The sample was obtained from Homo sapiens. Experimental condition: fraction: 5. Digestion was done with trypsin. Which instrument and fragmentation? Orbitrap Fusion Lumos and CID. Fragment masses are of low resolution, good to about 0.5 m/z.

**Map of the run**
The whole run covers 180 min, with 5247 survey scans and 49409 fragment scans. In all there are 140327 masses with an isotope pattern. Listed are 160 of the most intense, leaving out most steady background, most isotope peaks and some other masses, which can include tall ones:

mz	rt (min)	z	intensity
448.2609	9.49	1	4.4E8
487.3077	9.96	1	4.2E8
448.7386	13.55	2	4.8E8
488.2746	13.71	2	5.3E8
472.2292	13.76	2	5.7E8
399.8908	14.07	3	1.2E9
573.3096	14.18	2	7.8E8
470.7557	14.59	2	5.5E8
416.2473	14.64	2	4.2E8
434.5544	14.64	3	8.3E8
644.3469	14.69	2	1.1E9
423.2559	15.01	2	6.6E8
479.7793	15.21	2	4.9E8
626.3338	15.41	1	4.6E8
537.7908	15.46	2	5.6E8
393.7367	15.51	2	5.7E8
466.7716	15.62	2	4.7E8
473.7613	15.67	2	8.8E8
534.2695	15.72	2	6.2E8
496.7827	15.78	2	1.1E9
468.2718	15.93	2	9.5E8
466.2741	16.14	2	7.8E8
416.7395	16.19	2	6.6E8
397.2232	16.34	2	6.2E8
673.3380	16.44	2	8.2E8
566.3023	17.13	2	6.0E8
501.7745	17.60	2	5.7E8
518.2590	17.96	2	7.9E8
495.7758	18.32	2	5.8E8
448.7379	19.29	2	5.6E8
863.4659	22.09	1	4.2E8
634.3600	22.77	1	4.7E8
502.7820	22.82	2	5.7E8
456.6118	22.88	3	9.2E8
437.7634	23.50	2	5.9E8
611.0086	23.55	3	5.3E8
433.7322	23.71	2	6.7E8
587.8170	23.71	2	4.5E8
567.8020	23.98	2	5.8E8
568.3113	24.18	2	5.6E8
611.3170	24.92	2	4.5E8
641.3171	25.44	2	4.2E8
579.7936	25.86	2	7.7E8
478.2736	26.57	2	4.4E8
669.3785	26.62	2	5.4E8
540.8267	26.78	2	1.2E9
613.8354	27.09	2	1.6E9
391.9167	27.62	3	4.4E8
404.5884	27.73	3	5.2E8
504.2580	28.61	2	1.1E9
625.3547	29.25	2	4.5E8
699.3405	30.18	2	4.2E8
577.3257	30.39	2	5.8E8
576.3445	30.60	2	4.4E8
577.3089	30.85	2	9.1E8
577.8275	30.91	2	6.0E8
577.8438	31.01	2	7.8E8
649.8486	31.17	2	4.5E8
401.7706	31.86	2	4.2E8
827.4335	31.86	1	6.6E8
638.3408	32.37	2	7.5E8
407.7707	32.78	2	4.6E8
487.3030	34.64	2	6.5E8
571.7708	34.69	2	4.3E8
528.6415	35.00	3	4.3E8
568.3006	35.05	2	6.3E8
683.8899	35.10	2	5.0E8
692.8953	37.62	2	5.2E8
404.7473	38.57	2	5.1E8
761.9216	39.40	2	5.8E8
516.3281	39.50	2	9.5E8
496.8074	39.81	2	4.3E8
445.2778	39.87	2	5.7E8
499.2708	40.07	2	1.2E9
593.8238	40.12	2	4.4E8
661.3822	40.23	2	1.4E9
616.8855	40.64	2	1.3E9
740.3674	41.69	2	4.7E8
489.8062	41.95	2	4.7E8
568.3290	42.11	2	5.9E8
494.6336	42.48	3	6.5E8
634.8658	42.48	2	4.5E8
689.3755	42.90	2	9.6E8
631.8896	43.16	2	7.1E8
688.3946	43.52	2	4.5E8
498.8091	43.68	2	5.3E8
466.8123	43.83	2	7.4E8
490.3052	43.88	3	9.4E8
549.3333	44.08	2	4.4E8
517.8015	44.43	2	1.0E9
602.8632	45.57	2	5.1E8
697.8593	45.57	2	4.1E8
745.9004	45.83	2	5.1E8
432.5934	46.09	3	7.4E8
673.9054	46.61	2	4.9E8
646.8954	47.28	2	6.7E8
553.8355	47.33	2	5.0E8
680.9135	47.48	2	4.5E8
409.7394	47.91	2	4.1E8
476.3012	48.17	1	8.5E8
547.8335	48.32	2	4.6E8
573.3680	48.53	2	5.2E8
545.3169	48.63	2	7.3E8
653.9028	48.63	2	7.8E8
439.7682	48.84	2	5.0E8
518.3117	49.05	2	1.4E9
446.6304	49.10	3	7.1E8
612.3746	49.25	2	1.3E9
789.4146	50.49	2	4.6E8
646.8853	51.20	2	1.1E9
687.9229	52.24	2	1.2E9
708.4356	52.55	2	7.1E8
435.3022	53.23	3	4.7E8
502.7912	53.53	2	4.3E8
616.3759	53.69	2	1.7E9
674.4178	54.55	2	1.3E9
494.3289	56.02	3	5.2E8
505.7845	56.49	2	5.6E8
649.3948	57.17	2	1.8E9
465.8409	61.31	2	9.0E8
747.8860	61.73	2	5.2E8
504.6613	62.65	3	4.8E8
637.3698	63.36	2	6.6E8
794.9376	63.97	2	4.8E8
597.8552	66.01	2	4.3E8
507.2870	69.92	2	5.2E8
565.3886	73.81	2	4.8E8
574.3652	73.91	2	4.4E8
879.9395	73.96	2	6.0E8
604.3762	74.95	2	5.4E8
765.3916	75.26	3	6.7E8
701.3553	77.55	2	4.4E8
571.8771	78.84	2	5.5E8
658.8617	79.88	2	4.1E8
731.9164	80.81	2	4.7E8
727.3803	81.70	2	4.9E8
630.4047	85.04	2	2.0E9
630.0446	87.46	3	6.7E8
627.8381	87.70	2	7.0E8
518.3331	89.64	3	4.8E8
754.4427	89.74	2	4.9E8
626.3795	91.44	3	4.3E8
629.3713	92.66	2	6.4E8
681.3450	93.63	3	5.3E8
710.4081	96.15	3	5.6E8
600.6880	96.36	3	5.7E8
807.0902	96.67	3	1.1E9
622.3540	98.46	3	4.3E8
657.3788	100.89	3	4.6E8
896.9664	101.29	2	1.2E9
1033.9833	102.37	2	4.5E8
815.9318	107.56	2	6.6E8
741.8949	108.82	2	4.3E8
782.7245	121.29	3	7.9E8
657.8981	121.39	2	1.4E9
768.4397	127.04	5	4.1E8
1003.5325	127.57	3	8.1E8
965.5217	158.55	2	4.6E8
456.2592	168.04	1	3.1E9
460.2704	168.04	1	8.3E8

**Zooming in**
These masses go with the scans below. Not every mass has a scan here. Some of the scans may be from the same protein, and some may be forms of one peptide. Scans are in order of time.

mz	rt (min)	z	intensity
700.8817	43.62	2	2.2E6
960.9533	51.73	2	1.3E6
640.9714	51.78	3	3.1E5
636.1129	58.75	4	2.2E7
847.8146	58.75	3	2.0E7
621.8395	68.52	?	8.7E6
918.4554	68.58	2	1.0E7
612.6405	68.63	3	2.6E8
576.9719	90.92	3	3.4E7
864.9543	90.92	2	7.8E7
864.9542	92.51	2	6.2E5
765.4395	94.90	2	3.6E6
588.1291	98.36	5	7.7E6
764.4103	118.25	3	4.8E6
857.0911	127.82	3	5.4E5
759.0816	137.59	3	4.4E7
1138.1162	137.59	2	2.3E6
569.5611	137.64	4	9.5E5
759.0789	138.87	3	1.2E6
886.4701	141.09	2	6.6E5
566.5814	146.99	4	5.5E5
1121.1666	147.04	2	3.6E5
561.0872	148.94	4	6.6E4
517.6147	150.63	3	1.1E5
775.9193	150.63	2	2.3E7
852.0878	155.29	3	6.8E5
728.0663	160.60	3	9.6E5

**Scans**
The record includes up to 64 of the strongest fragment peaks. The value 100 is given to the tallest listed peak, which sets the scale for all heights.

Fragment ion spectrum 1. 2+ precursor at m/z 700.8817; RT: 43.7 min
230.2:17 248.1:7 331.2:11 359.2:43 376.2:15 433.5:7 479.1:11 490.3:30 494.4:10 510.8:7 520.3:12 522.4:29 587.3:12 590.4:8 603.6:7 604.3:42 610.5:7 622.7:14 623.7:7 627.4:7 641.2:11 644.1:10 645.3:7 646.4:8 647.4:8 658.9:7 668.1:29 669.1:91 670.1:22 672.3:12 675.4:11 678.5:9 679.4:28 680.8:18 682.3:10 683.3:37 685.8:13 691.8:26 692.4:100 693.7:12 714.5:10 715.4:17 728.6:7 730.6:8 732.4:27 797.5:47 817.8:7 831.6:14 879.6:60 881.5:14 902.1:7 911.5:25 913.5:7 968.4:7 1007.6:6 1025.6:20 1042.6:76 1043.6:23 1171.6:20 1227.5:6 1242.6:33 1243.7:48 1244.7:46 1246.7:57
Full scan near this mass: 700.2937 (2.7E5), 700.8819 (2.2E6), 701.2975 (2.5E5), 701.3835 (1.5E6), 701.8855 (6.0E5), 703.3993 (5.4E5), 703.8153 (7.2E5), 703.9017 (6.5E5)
Best match: [+229.1629]-EYFQNGGK[+229.1629]
Chance of being right: 99%
Protein: S-adenosylmethionine sensor upstream of mTORC1 (SAMTOR, Q1RMZ1)
Ion assignments:
- a1, 331.2
- b1, 359.2
- y1, 376.2
- y2, 433.5
- y3, 490.3
- a2, 494.4
- b2, 522.4
- y4-NH3, 587.3
- y4, 604.3
- a3, 641.2
- prec-H2O²⁺, 691.8
- y5-H2O, 714.5
- y5-NH3, 715.4
- y5, 732.4
- b4, 797.5
- y6, 879.6
- b5, 911.5
- b6, 968.4
- b7-H2O, 1007.6
- b7 or y7-NH3, 1025.6
- y7, 1042.6
- y7 M+1, 1043.6

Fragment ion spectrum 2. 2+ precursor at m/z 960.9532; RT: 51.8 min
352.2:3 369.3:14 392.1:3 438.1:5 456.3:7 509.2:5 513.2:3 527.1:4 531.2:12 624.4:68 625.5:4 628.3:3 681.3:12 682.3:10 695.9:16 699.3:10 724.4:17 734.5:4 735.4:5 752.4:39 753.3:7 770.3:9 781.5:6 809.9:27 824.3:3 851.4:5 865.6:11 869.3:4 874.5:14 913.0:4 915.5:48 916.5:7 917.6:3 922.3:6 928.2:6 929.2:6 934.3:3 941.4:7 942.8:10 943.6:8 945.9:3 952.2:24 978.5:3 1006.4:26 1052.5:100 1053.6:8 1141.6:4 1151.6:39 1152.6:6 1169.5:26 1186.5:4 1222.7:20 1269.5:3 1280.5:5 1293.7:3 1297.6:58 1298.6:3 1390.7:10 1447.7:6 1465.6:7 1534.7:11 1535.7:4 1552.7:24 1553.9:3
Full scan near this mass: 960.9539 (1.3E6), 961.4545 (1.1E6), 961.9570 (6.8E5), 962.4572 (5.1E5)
Best match: [+42.0106]-MEGNGPAAVHYQPASPPR
Chance of being right: 99%
Protein: Protein N-terminal glutamine amidohydrolase (NTAQ1, Q96HA8)
Ion assignments:
- y3-NH3, 352.2
- y3, 369.3
- y4, 456.3
- y5-H2O, 509.2
- b5-H2O, 513.2
- b5, 531.2
- y6, 624.4
- y6 M+1, 625.5
- b6, 628.3
- b7-H2O, 681.3
- y13²⁺, 695.9
- b7, 699.3
- y14²⁺ or b14-H2O²⁺, 724.4
- y7-H2O, 734.5
- y7-NH3, 735.4
- y7 or b8-H2O, 752.4
- b8, 770.3
- y15²⁺, 781.5
- y16²⁺, 809.9
- b9-H2O, 851.4
- y17-H2O²⁺ or b17-NH3²⁺, 865.6
- b9, 869.3
- y17²⁺, 874.5
- y8, 915.5
- y8 M+1, 916.5
- prec-H2O²⁺, 952.2
- a10, 978.5
- b10, 1006.4
- y9, 1052.5
- y9 M+1, 1053.6
- a11, 1141.6
- y10, 1151.6
- b11, 1169.5
- y11, 1222.7
- b12-NH3, 1280.5
- y12, 1293.7
- b12, 1297.6
- b12 M+1, 1298.6
- y13, 1390.7
- b14, 1465.6
- b15-H2O, 1534.7
- b15, 1552.7
- b15 M+1, 1553.9

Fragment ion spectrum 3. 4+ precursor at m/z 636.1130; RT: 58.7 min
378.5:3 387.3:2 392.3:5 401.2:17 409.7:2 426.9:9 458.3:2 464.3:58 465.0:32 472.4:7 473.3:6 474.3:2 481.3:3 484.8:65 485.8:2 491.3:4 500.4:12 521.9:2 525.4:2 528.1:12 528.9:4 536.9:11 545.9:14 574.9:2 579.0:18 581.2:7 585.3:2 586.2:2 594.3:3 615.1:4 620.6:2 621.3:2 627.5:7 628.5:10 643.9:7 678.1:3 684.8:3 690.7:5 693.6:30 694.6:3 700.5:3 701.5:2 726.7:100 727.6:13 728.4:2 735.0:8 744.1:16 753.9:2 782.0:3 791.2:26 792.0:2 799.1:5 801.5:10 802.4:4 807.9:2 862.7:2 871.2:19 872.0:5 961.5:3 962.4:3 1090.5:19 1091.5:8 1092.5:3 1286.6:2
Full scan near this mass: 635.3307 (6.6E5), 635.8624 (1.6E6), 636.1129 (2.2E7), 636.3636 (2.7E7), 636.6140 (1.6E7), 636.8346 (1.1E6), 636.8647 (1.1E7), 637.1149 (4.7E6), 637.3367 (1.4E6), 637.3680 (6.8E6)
Best match: [+229.1629]-ELNNTC[+57.0215]EPVVTQPK[+229.1629]PK[+229.1629]
Chance of being right: 99%
Protein: Heat shock protein 105 kDa (HSPH1, Q92598)
Ion assignments:
- b5²⁺, 401.2
- y4²⁺, 464.3
- b2, 472.4
- y9³⁺, 484.8
- y10³⁺ or y5²⁺, 528.1
- b7²⁺, 545.9
- y6²⁺, 579.0
- b8²⁺, 594.3
- y7²⁺, 628.5
- b9²⁺, 643.9
- y8²⁺, 678.1
- b10²⁺, 693.6
- b4, 700.5
- b4 M+1, 701.5
- y9²⁺, 726.7
- b11-H2O²⁺, 735.0
- b11²⁺, 744.1
- y10²⁺, 791.2
- b12-H2O²⁺, 799.1
- b5, 801.5
- b5 M+1, 802.4
- b12²⁺, 807.9
- y11²⁺, 871.2
- b6, 961.5
- b7, 1090.5
- b7 M+1, 1091.5

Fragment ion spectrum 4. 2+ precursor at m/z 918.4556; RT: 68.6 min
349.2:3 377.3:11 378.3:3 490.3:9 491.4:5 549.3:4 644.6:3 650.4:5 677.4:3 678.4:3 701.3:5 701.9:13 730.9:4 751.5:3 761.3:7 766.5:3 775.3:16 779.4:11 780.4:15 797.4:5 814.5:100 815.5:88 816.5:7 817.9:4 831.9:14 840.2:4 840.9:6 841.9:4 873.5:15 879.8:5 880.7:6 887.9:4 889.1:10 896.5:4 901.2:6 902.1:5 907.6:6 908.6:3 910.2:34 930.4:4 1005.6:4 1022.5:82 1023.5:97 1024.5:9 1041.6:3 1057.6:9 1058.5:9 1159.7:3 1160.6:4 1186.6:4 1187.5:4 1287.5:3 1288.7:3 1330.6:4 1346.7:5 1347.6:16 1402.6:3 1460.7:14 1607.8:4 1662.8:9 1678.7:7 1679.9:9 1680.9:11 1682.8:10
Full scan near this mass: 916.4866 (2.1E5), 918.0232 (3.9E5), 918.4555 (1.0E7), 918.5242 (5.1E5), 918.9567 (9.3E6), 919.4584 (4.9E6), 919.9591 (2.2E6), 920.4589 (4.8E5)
Best match: [+229.1629]-FIC[+57.0215]EQDHQNFLR
Chance of being right: 99%
Protein: Heat shock protein 105 kDa (HSPH1, Q92598)
Ion assignments:
- a1, 349.2
- b1, 377.3
- b1 M+1, 378.3
- b2, 490.3
- y4, 549.3
- b3, 650.4
- y5, 677.4
- a4, 751.5
- b4-H2O, 761.3
- b4, 779.4
- y6-NH3, 797.4
- y6, 814.5
- b6-NH3, 1005.6
- b6, 1022.5
- y8, 1057.6
- b7, 1159.7
- y9, 1186.6
- b8, 1287.5
- b8 M+1, 1288.7
- y10, 1346.7

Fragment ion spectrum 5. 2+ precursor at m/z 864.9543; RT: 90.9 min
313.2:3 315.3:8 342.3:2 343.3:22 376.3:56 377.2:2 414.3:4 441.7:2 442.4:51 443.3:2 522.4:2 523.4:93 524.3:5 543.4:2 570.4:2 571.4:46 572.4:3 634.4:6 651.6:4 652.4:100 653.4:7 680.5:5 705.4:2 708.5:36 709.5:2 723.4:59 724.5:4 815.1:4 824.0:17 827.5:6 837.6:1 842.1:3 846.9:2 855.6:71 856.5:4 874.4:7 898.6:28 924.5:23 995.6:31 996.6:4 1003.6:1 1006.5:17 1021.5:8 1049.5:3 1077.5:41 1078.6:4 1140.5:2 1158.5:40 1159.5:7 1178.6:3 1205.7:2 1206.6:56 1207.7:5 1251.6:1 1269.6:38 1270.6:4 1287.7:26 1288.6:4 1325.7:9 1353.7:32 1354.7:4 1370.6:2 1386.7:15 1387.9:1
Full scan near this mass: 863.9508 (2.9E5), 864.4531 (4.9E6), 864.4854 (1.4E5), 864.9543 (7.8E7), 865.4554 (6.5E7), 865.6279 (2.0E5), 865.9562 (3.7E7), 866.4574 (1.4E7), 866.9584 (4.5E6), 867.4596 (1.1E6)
Best match: [+229.1629]-LVEHFC[+47.9847]AEFK[+229.1629]
Chance of being right: 90%
Protein: Heat shock protein 105 kDa (HSPH1, Q92598)
Ion assignments:
- a1, 315.3
- b1, 343.3
- y1, 376.3
- y1 M+1, 377.2
- a2, 414.3
- b2, 442.4
- b2 M+1, 443.3
- y2, 523.4
- y2 M+1, 524.3
- a3, 543.4
- b3, 571.4
- b3 M+1, 572.4
- y3-H2O, 634.4
- y3, 652.4
- y3 M+1, 653.4
- a4, 680.5
- y4-H2O, 705.4
- b4, 708.5
- b4 M+1, 709.5
- y4, 723.4
- y4 M+1, 724.5
- a5, 827.5
- b5-H2O, 837.6
- b5, 855.6
- y5, 874.4
- b6, 1006.5
- y6, 1021.5
- a7, 1049.5
- b7, 1077.5
- b7 M+1, 1078.6
- y7-H2O, 1140.5
- y7, 1158.5
- y7 M+1, 1159.5
- a8, 1178.6
- b8, 1206.6
- b8 M+1, 1207.7
- y8, 1287.7
- y8 M+1, 1288.6
- a9, 1325.7
- b9, 1353.7
- b9 M+1, 1354.7
- y9, 1386.7

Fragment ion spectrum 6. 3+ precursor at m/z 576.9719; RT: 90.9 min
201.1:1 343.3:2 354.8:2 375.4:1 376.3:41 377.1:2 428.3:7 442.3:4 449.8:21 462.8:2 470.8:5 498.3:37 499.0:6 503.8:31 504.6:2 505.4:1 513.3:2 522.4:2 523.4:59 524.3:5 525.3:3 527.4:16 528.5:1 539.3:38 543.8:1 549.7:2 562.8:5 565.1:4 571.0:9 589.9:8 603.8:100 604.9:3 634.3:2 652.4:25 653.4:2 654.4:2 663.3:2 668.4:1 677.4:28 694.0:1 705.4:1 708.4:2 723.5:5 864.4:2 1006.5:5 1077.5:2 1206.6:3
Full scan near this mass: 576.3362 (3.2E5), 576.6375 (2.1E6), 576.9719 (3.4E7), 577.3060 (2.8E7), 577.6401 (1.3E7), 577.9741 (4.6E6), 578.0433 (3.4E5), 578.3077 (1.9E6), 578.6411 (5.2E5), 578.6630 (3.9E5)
The same neutral mass as scan 5, in a different charge state and at about the same time. The peaks in common include scan 5's b4, b6, b7, b8, y1, y2, y3 and y4.
Best match: [+229.1629]-LVEHFC[+47.9847]AEFK[+229.1629]
Chance of being right: 90%
Protein: Heat shock protein 105 kDa (HSPH1, Q92598)
Ion assignments:
- b1, 343.3
- b4²⁺, 354.8
- y1, 376.3
- y1 M+1, 377.1
- b5²⁺, 428.3
- b2, 442.3
- b6²⁺, 503.8
- y2, 523.4
- y2 M+1, 524.3
- b7²⁺, 539.3
- b8²⁺, 603.8
- y3-H2O, 634.3
- y3, 652.4
- y3 M+1, 653.4
- b9²⁺, 677.4
- b4, 708.4
- y4, 723.5
- b6, 1006.5
- b7, 1077.5
- b8, 1206.6

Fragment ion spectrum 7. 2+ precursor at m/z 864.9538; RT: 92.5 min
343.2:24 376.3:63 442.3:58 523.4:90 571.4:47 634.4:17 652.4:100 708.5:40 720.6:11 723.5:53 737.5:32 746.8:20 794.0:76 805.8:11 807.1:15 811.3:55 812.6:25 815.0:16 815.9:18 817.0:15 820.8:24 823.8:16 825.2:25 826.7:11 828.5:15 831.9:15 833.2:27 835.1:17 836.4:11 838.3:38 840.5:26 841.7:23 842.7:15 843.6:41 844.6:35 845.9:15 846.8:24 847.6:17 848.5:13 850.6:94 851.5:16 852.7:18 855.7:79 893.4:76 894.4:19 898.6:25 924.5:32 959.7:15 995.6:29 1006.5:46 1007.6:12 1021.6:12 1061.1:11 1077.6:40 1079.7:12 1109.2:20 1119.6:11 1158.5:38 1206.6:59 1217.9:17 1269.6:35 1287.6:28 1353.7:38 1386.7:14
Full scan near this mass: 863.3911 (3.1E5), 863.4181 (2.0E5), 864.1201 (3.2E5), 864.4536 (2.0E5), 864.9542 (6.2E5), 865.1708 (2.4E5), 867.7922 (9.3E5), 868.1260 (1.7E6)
Same neutral mass as scan 6, in a different charge state, but 2 min later. The peaks in common include scan 6's b4, b6, b7, b8, y1, y2, y3 and y4.
Best match: [+229.1629]-LVEHFC[+47.9847]AEFK[+229.1629]
Chance of being right: 90%
Protein: Heat shock protein 105 kDa (HSPH1, Q92598)
Ion assignments:
- b1, 343.2
- y1, 376.3
- b2, 442.3
- y2, 523.4
- b3, 571.4
- y3-H2O, 634.4
- y3, 652.4
- b4, 708.5
- y4, 723.5
- b6, 1006.5
- b6 M+1, 1007.6
- y6, 1021.6
- b7, 1077.6
- y7, 1158.5
- b8, 1206.6
- y8, 1287.6
- b9, 1353.7
- y9, 1386.7

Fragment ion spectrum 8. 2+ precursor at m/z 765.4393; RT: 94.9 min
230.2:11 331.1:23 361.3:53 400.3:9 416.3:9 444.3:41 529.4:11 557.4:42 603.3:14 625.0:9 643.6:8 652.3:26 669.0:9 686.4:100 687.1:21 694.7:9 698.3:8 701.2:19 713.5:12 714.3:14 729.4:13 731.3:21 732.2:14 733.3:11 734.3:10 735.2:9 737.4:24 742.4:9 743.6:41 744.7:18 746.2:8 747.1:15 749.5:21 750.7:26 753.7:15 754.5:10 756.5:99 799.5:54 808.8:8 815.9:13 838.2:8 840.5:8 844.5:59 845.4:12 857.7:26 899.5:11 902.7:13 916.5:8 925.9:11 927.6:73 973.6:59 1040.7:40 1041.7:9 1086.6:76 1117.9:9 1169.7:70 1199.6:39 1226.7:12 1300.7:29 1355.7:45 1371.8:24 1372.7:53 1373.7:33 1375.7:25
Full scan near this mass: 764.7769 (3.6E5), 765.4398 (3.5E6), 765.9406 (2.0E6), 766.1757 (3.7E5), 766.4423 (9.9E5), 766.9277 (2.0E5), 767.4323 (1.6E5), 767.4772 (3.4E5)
Best match: [+229.1629]-TLLELQLEGER
Chance of being right: 99%
Protein: GRB10-interacting GYF protein 1 (GIGYF1, O75420)
Ion assignments:
- b1, 331.1
- y3, 361.3
- a2, 416.3
- b2, 444.3
- a3, 529.4
- b3, 557.4
- y5, 603.3
- b4, 686.4
- y6-NH3, 714.3
- y6, 731.3
- prec-H2O²⁺, 756.5
- b5, 799.5
- y7, 844.5
- y7 M+1, 845.4
- a6, 899.5
- b6, 927.6
- y8, 973.6
- b7, 1040.7
- b7 M+1, 1041.7
- y9, 1086.6
- b8, 1169.7
- y10, 1199.6
- b9, 1226.7
- b10, 1355.7

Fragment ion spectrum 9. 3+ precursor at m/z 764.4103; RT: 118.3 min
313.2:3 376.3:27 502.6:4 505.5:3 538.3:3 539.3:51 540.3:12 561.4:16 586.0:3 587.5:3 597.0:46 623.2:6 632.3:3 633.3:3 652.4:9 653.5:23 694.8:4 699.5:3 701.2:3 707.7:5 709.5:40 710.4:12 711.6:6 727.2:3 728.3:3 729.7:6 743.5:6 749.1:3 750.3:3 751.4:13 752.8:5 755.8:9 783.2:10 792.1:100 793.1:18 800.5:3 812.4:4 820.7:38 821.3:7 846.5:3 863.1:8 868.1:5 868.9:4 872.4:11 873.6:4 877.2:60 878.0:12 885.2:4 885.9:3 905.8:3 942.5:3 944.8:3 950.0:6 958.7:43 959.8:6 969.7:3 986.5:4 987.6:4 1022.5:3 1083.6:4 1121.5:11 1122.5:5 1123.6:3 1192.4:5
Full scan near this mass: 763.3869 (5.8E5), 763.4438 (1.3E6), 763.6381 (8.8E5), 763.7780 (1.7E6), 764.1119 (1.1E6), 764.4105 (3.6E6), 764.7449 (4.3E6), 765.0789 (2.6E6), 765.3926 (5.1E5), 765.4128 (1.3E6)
Best match: [+229.1629]-LMNDM[+15.9949]TAVALNYGIYK[+229.1629]
Chance of being right: 55%
Alternatives: [+229.1629]-LM[+15.9949]NDMTAVALNYGIYK[+229.1629] (confidence 40%)
Protein: Heat shock protein 105 kDa (HSPH1, Q92598)
Ion assignments, assuming the first:
- y1, 376.3
- y2, 539.3
- y2 M+1, 540.3
- b8²⁺, 561.4
- y8²⁺, 586.0
- b9²⁺, 597.0
- y3, 652.4
- b10²⁺, 653.5
- y4, 709.5
- b12²⁺, 792.1
- b13²⁺, 820.7
- y5, 872.4
- y5 M+1, 873.6
- b14²⁺, 877.2
- b15²⁺, 958.7
- y6, 986.5
- b7, 1022.5
- b8, 1121.5
- b8 M+1, 1122.5

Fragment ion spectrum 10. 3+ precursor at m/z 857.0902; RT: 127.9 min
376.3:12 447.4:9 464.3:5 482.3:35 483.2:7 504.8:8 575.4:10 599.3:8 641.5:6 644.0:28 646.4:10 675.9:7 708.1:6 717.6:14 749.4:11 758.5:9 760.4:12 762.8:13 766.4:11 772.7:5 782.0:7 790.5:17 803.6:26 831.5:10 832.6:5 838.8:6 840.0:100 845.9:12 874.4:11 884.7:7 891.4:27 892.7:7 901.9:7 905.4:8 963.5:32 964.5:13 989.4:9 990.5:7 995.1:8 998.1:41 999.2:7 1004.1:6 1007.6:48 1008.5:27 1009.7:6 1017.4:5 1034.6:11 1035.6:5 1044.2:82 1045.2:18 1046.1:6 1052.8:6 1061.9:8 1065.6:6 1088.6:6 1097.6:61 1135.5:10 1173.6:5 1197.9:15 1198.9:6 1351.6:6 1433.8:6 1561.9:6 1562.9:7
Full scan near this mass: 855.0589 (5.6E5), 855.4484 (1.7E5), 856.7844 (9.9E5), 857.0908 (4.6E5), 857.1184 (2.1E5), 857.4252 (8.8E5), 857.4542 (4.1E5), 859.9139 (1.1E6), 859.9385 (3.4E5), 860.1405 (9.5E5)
Best match: [+229.1629]-SVNEVM[+15.9949]EWMNNVMNAQAK[+229.1629]
Chance of being right: 85%
Protein: Heat shock protein 105 kDa (HSPH1, Q92598)
Ion assignments:
- y1, 376.3
- y2, 447.4
- y3, 575.4
- y4, 646.4
- b5, 758.5
- y5, 760.4
- b11²⁺, 790.5
- b12²⁺, 840.0
- y6-NH3, 874.4
- y6, 891.4
- b6, 905.4
- b15-H2O²⁺ or b15-NH3²⁺, 989.4
- b15²⁺, 998.1
- b7-NH3, 1017.4
- b7, 1034.6
- b7 M+1, 1035.6
- b17-H2O²⁺, 1088.6
- b17²⁺, 1097.6
- b9, 1351.6

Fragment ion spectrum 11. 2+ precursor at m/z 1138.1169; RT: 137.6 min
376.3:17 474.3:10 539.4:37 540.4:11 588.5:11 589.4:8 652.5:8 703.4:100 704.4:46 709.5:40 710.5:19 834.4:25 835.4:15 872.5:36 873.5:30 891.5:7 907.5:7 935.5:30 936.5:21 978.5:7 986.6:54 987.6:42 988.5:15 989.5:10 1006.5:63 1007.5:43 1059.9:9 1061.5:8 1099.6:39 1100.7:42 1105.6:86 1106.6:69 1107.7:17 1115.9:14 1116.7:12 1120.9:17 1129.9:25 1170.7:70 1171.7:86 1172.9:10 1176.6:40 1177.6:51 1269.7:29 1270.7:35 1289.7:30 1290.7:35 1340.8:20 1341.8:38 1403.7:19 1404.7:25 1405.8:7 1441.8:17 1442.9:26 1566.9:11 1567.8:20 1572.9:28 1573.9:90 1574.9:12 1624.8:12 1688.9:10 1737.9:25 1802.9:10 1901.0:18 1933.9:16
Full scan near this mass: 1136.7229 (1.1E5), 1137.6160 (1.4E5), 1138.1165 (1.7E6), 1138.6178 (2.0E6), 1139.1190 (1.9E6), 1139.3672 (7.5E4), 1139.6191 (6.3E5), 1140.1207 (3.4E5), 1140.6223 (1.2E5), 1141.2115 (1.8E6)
Best match: [+229.1629]-LMNDMTAVALNYGIYK[+229.1629]
Chance of being right: 99%
Protein: Heat shock protein 105 kDa (HSPH1, Q92598)
Ion assignments:
- y1, 376.3
- b2, 474.3
- y2, 539.4
- y2 M+1, 540.4
- b3, 588.5
- y3, 652.5
- b4, 703.4
- b4 M+1, 704.4
- y4, 709.5
- y4 M+1, 710.5
- b5, 834.4
- b5 M+1, 835.4
- y5, 872.5
- a6, 907.5
- b6, 935.5
- b6 M+1, 936.5
- a7, 978.5
- y6, 986.6
- y6 M+1, 987.6
- b7, 1006.5
- b7 M+1, 1007.5
- y7, 1099.6
- b8, 1105.6
- b8 M+1, 1106.6
- prec-NH3²⁺, 1129.9
- y8, 1170.7
- b9, 1176.6
- y9, 1269.7
- b10, 1289.7
- y10, 1340.8
- b11, 1403.7
- y11, 1441.8
- b12, 1566.9
- y12, 1572.9

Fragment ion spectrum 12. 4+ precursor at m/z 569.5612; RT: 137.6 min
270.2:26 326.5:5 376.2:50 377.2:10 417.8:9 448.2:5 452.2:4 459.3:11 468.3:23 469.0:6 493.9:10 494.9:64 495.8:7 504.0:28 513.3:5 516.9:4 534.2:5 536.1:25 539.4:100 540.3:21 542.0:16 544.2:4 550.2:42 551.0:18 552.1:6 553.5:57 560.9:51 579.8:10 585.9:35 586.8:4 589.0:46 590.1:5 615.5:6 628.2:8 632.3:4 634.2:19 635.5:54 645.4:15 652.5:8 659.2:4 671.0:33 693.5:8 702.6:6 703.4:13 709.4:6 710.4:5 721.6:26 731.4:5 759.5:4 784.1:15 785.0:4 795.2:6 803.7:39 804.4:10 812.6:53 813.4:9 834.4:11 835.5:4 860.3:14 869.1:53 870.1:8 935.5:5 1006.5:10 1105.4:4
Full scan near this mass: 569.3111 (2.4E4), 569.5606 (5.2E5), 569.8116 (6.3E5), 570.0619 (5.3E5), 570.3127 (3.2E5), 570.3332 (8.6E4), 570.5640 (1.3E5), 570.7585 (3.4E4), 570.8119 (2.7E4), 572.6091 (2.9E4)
Same neutral mass as scan 11, in a different charge state and at about the same time. Shared peaks include that scan's b5, b6, b7, b8, y1, y2, y3 and y4.
Best match: [+229.1629]-LMNDMTAVALNYGIYK[+229.1629]
Chance of being right: 99%
Protein: Heat shock protein 105 kDa (HSPH1, Q92598)
Ion assignments:
- y2²⁺, 270.2
- y1, 376.2
- y1 M+1, 377.2
- b5²⁺, 417.8
- b6²⁺, 468.3
- y6²⁺, 493.9
- b7²⁺, 504.0
- y2, 539.4
- y2 M+1, 540.3
- b8-H2O²⁺, 544.2
- b8²⁺, 553.5
- b9-H2O²⁺, 579.8
- y8²⁺, 585.9
- b9²⁺, 589.0
- y9²⁺, 635.5
- b10²⁺, 645.4
- y3, 652.5
- y10²⁺, 671.0
- b11-H2O²⁺, 693.5
- b11²⁺, 702.6
- b4, 703.4
- y4, 709.4
- y11²⁺, 721.6
- b12²⁺, 784.1
- b13-H2O²⁺, 803.7
- b13²⁺, 812.6
- b5, 834.4
- b5 M+1, 835.5
- b14²⁺, 869.1
- b6, 935.5
- b7, 1006.5
- b8, 1105.4

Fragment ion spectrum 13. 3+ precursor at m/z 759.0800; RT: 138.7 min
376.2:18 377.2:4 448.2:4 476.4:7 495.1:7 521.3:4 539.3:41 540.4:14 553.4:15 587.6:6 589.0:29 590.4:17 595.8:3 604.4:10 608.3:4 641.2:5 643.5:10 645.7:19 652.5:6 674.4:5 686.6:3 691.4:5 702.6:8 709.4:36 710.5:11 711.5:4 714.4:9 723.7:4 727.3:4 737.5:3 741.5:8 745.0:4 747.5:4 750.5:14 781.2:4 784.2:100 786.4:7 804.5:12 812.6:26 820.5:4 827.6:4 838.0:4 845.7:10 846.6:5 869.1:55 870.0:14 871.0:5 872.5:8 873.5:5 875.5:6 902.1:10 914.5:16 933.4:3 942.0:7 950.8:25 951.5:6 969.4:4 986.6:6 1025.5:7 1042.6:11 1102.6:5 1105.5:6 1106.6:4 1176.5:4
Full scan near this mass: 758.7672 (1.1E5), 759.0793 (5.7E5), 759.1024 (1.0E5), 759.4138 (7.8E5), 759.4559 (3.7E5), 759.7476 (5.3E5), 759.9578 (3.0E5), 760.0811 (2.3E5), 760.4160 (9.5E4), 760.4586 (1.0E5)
Same neutral mass as scan 11, at another charge. The peaks in common include that scan's b8, b9, y1, y2, y3, y4, y5 and y6.
Best match: [+229.1629]-LMNDMTAVALNYGIYK[+229.1629]
Chance of being right: 90%
Protein: Heat shock protein 105 kDa (HSPH1, Q92598)
Ion assignments:
- y1, 376.2
- y1 M+1, 377.2
- y2, 539.3
- y2 M+1, 540.4
- b8²⁺, 553.4
- b9²⁺, 589.0
- b10²⁺, 645.7
- y3, 652.5
- y4-H2O, 691.4
- y4, 709.4
- y4 M+1, 710.5
- b12²⁺, 784.2
- b13²⁺, 812.6
- b14²⁺, 869.1
- y5, 872.5
- y5 M+1, 873.5
- b15²⁺, 950.8
- y6, 986.6
- b8, 1105.5
- b8 M+1, 1106.6
- b9, 1176.5

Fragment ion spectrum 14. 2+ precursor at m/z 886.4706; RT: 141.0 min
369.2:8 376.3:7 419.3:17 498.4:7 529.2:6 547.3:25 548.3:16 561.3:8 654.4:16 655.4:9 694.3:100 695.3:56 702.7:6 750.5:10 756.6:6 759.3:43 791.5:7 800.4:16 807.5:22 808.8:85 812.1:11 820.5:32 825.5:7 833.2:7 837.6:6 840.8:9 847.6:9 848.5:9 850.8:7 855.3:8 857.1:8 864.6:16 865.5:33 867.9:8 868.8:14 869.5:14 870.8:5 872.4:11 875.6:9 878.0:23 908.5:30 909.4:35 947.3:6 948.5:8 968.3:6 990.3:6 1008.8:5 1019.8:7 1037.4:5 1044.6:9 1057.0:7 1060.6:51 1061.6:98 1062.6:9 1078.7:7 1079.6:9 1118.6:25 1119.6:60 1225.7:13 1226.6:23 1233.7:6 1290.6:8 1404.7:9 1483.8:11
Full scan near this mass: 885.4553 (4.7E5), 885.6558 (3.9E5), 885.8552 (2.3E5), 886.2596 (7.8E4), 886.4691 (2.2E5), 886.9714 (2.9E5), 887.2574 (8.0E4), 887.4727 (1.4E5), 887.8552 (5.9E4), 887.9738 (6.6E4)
Best match: not identified

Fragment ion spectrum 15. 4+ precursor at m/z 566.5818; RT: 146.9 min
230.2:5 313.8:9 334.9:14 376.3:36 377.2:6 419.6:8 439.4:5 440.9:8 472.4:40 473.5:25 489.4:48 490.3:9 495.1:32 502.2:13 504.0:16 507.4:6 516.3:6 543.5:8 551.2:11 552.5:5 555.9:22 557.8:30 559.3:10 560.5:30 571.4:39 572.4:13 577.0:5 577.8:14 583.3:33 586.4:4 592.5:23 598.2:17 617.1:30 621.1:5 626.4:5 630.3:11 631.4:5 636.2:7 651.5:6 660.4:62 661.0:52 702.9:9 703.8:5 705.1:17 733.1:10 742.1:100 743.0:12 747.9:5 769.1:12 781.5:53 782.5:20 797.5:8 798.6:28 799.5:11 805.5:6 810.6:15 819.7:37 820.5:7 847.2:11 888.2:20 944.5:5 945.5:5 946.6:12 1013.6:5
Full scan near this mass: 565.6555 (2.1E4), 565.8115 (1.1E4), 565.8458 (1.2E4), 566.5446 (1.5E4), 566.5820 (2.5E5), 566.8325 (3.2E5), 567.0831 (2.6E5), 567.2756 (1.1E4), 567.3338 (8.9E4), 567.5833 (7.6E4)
Best match: [+229.1629]-IEVPLYSLLEQTHLK[+229.1629], carrying a sodium ion in place of a proton (+21.982 Da) at an undetermined site
Chance of being right: 90%
Protein: Heat shock protein 105 kDa (HSPH1, Q92598)
Ion assignments:
- y3²⁺, 313.8
- b4²⁺, 334.9
- y1, 376.3
- y1 M+1, 377.2
- y9³⁺, 440.9
- b2, 472.4
- y2, 489.4
- y2 M+1, 490.3
- y10³⁺, 495.1
- y6²⁺, 504.0
- b7-H2O²⁺, 507.4
- b7²⁺, 516.3
- a3, 543.5
- y7²⁺, 560.5
- b3, 571.4
- b3 M+1, 572.4
- y13³⁺, 598.2
- y8²⁺, 617.1
- y3, 626.4
- y9²⁺, 660.4
- b10²⁺, 705.1
- y10²⁺, 742.1
- b11²⁺, 769.1
- b5, 781.5
- b5 M+1, 782.5
- y11²⁺, 798.6
- b12-H2O²⁺, 810.6
- b12²⁺, 819.7
- y12²⁺, 847.2
- b13²⁺, 888.2
- b7-H2O, 1013.6

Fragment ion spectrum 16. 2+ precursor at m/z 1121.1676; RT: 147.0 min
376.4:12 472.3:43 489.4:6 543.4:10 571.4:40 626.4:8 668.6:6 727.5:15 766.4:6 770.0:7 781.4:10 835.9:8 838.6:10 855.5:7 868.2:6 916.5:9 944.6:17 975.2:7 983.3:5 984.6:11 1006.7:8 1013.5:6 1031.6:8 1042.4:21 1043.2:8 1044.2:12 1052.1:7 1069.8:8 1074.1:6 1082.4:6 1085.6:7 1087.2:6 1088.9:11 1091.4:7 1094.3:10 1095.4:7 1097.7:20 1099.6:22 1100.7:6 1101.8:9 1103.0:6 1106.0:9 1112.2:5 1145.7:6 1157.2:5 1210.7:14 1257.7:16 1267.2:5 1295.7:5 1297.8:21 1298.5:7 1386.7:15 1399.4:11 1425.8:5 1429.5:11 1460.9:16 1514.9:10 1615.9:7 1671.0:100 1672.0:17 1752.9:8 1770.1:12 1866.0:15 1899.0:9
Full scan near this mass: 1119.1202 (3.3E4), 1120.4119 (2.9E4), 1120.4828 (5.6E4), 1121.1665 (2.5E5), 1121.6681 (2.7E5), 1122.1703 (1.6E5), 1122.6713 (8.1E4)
Relative to scan 15, this peptide measures about 21.98 Da lighter. The peaks in common include that scan's b2, b3, b5, y1, y2 and y3.
Best match: [+229.1629]-IEVPLYSLLEQTHLK[+229.1629]
Chance of being right: 99%
Protein: Heat shock protein 105 kDa (HSPH1, Q92598)
Ion assignments:
- y1, 376.4
- b2, 472.3
- y2, 489.4
- a3, 543.4
- b3, 571.4
- y3, 626.4
- b4, 668.6
- y4, 727.5
- b5, 781.4
- y5, 855.5
- a6, 916.5
- b6, 944.6
- y6, 984.6
- b7-H2O, 1013.5
- b7, 1031.6
- y7, 1097.7
- prec-H2O²⁺, 1112.2
- y8, 1210.7
- b9, 1257.7
- y9, 1297.8
- b10, 1386.7
- y10, 1460.9
- b11, 1514.9
- b12, 1615.9
- y12, 1671.0
- y12 M+1, 1672.0
- b13, 1752.9
- y13, 1770.1
- b14, 1866.0
- y14, 1899.0

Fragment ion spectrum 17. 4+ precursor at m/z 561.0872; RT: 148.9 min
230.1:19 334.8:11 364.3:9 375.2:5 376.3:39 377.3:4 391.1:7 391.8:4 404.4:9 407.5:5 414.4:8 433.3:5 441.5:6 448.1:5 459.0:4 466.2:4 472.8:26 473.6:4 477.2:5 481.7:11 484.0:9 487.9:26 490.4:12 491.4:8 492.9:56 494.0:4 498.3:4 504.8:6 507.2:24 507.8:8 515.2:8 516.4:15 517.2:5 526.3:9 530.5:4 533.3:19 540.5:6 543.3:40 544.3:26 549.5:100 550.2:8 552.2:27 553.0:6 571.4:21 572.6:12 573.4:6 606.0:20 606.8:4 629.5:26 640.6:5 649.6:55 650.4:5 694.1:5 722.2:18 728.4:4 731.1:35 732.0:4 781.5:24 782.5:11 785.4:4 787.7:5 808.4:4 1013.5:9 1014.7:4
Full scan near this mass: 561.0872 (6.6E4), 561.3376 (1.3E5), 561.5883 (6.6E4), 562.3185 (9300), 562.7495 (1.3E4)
Same neutral mass as scan 16, in a different charge state, but 2 min later. Shared peaks include scan 16's b3, b5 and y1.
Best match: [+229.1629]-IEVPLYSLLEQTHLK[+229.1629]
Chance of being right: 99%
Protein: Heat shock protein 105 kDa (HSPH1, Q92598)
Ion assignments:
- y4²⁺, 364.3
- y1, 376.3
- y1 M+1, 377.3
- y8³⁺, 404.4
- y10³⁺, 487.9
- y6²⁺, 492.9
- b7-H2O²⁺, 507.2
- b7²⁺, 516.4
- a3, 543.3
- y7²⁺, 549.5
- b3, 571.4
- b8²⁺, 572.6
- y8²⁺, 606.0
- b9²⁺, 629.5
- y9²⁺, 649.6
- b10²⁺, 694.1
- y10²⁺, 731.1
- b5, 781.5
- b5 M+1, 782.5
- y11²⁺, 787.7
- b7-H2O, 1013.5
- b7-H2O M+1, 1014.7

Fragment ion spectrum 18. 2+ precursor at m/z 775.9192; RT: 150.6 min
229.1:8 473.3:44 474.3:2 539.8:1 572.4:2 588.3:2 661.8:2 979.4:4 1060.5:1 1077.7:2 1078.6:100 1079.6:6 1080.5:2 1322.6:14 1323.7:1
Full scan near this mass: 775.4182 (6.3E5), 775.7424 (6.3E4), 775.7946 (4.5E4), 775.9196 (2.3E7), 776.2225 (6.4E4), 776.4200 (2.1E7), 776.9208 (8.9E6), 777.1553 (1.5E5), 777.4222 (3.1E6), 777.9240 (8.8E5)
Best match: [+229.1629]-EFSVTDAVPFPI
Chance of being right: 90%
Protein: Heat shock protein 105 kDa (HSPH1, Q92598)
Ion assignments:
- y2, 229.1
- y4, 473.3
- y4 M+1, 474.3
- y5, 572.4
- b7, 979.4
- b8-H2O, 1060.5
- b8, 1078.6
- b8 M+1, 1079.6
- b10, 1322.6
- b10 M+1, 1323.7

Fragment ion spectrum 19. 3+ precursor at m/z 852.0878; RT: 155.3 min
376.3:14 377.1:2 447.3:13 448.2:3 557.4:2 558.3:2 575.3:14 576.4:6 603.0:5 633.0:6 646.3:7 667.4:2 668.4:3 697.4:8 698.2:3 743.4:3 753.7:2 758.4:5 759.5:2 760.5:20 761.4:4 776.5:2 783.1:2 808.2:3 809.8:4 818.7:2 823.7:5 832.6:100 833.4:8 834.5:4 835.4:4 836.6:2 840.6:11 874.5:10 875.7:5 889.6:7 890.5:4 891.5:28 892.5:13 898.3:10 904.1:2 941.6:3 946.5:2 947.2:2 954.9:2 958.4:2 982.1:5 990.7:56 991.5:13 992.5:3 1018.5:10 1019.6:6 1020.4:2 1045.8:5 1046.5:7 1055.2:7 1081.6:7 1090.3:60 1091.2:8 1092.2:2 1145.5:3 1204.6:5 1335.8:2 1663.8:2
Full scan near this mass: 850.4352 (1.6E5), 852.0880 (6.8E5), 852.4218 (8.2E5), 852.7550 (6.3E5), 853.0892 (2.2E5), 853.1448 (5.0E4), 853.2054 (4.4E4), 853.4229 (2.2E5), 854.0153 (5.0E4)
Best match: [+229.1629]-SVNEVMEWMNN[+0.9840]VMNAQAK[+229.1629]
Chance of being right: 45%
Alternatives: [+229.1629]-SVNEVMEWMN[+0.9840]NVMNAQAK[+229.1629] (confidence 45%)
Protein: Heat shock protein 105 kDa (HSPH1, Q92598)
Ion assignments, assuming the first:
- y1, 376.3
- y1 M+1, 377.1
- y2, 447.3
- y2 M+1, 448.2
- y3-H2O, 557.4
- y3, 575.3
- y3 M+1, 576.4
- y4, 646.3
- b9²⁺, 668.4
- y5-NH3, 743.4
- b5, 758.4
- b5 M+1, 759.5
- y5, 760.5
- y5 M+1, 761.4
- b11²⁺, 783.1
- b12²⁺, 832.6
- y6-NH3, 874.5
- y6-NH3 M+1, 875.7
- b6, 889.6
- b6 M+1, 890.5
- y6, 891.5
- y6 M+1, 892.5
- b13²⁺, 898.3
- b14²⁺, 954.9
- b15²⁺ or y7, 990.7
- b7, 1018.5
- b7 M+1, 1019.6
- b17²⁺, 1090.3
- b8, 1204.6
- b9, 1335.8
- b12, 1663.8

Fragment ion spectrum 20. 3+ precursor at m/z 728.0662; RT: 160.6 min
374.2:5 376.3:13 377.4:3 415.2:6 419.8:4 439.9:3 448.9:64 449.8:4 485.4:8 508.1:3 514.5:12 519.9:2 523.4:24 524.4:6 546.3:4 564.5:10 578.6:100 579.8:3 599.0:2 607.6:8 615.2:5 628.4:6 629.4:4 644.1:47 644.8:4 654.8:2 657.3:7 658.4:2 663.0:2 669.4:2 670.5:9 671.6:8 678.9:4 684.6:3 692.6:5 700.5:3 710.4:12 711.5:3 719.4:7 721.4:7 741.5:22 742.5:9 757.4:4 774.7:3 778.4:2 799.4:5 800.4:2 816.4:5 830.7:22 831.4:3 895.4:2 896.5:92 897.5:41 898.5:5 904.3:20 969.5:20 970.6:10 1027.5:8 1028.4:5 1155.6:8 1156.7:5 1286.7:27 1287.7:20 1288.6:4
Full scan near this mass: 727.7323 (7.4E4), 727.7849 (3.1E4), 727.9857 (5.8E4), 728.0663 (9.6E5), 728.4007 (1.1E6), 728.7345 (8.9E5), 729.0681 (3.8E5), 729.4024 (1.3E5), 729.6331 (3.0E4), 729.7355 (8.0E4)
Best match: [+229.1629]-EAVVLPMWMPEFFK[+229.1629]
Chance of being right: 99%
Protein: Katanin p60 ATPase-containing subunit A1 (KATNA1, O75449)
Ion assignments:
- y1, 376.3
- y1 M+1, 377.4
- y5²⁺, 448.9
- b7²⁺, 485.4
- y6²⁺, 514.5
- y2, 523.4
- y2 M+1, 524.4
- b8²⁺, 578.6
- y7²⁺, 607.6
- b4, 628.4
- b9²⁺, 644.1
- y3, 670.5
- y9²⁺, 721.4
- b5, 741.5
- b5 M+1, 742.5
- y4, 799.4
- y4 M+1, 800.4
- b12²⁺, 830.7
- y5, 896.5
- y5 M+1, 897.5
- b13²⁺, 904.3
- b7, 969.5
- b7 M+1, 970.6
- y6, 1027.5
- y6 M+1, 1028.4
- b8, 1155.6
- b8 M+1, 1156.7
- b9, 1286.7
- b9 M+1, 1287.7

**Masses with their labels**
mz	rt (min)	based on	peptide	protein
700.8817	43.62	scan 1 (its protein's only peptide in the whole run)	[+229.1629]-EYFQNGGK[+229.1629]	SAMTOR (rests on one peptide)
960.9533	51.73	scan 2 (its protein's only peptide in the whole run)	[+42.0106]-MEGNGPAAVHYQPASPPR	NTAQ1 (rests on one peptide)
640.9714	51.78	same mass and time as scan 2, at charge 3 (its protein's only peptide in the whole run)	[+42.0106]-MEGNGPAAVHYQPASPPR	NTAQ1 (rests on one peptide)
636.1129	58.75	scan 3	[+229.1629]-ELNNTC[+57.0215]EPVVTQPK[+229.1629]PK[+229.1629]	HSPH1
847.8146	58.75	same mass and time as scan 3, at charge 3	[+229.1629]-ELNNTC[+57.0215]EPVVTQPK[+229.1629]PK[+229.1629]	HSPH1
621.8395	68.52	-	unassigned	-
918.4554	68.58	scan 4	[+229.1629]-FIC[+57.0215]EQDHQNFLR	HSPH1
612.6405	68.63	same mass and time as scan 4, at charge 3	[+229.1629]-FIC[+57.0215]EQDHQNFLR	HSPH1
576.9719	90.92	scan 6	[+229.1629]-LVEHFC[+47.9847]AEFK[+229.1629]	HSPH1
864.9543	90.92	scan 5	[+229.1629]-LVEHFC[+47.9847]AEFK[+229.1629]	HSPH1
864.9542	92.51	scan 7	[+229.1629]-LVEHFC[+47.9847]AEFK[+229.1629]	HSPH1
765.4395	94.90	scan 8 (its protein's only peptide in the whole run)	[+229.1629]-TLLELQLEGER	GIGYF1 (rests on one peptide)
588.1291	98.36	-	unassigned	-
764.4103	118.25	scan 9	[+229.1629]-LMNDM[+15.9949]TAVALNYGIYK[+229.1629] (site uncertain)	HSPH1
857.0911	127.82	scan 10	[+229.1629]-SVNEVM[+15.9949]EWMNNVMNAQAK[+229.1629]	HSPH1
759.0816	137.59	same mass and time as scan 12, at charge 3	[+229.1629]-LMNDMTAVALNYGIYK[+229.1629]	HSPH1
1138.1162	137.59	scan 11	[+229.1629]-LMNDMTAVALNYGIYK[+229.1629]	HSPH1
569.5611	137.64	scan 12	[+229.1629]-LMNDMTAVALNYGIYK[+229.1629]	HSPH1
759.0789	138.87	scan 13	[+229.1629]-LMNDMTAVALNYGIYK[+229.1629]	HSPH1
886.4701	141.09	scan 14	unassigned	-
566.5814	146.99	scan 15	[+229.1629]-IEVPLYSLLEQTHLK[+229.1629] plus a sodium ion in place of a proton (+21.982 Da), site not determined	HSPH1
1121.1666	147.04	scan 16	[+229.1629]-IEVPLYSLLEQTHLK[+229.1629]	HSPH1
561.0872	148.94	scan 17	[+229.1629]-IEVPLYSLLEQTHLK[+229.1629]	HSPH1
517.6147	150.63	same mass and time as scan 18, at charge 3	[+229.1629]-EFSVTDAVPFPI	HSPH1
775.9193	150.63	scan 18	[+229.1629]-EFSVTDAVPFPI	HSPH1
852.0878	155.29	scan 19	[+229.1629]-SVNEVMEWMNN[+0.9840]VMNAQAK[+229.1629] (site uncertain)	HSPH1
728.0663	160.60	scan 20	[+229.1629]-EAVVLPMWMPEFFK[+229.1629]	KATNA1

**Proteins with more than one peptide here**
- Scans 3, 4, 5, 6, 7, 9, 10, 11, 12, 13, 15, 16, 17, 18 and 19: 7 peptides of Heat shock protein 105 kDa (HSPH1, Q92598). These scans cover residues 170-185, 240-249, 317-331, 391-402, 656-667, 754-771 and 791-806 of its 858 residues.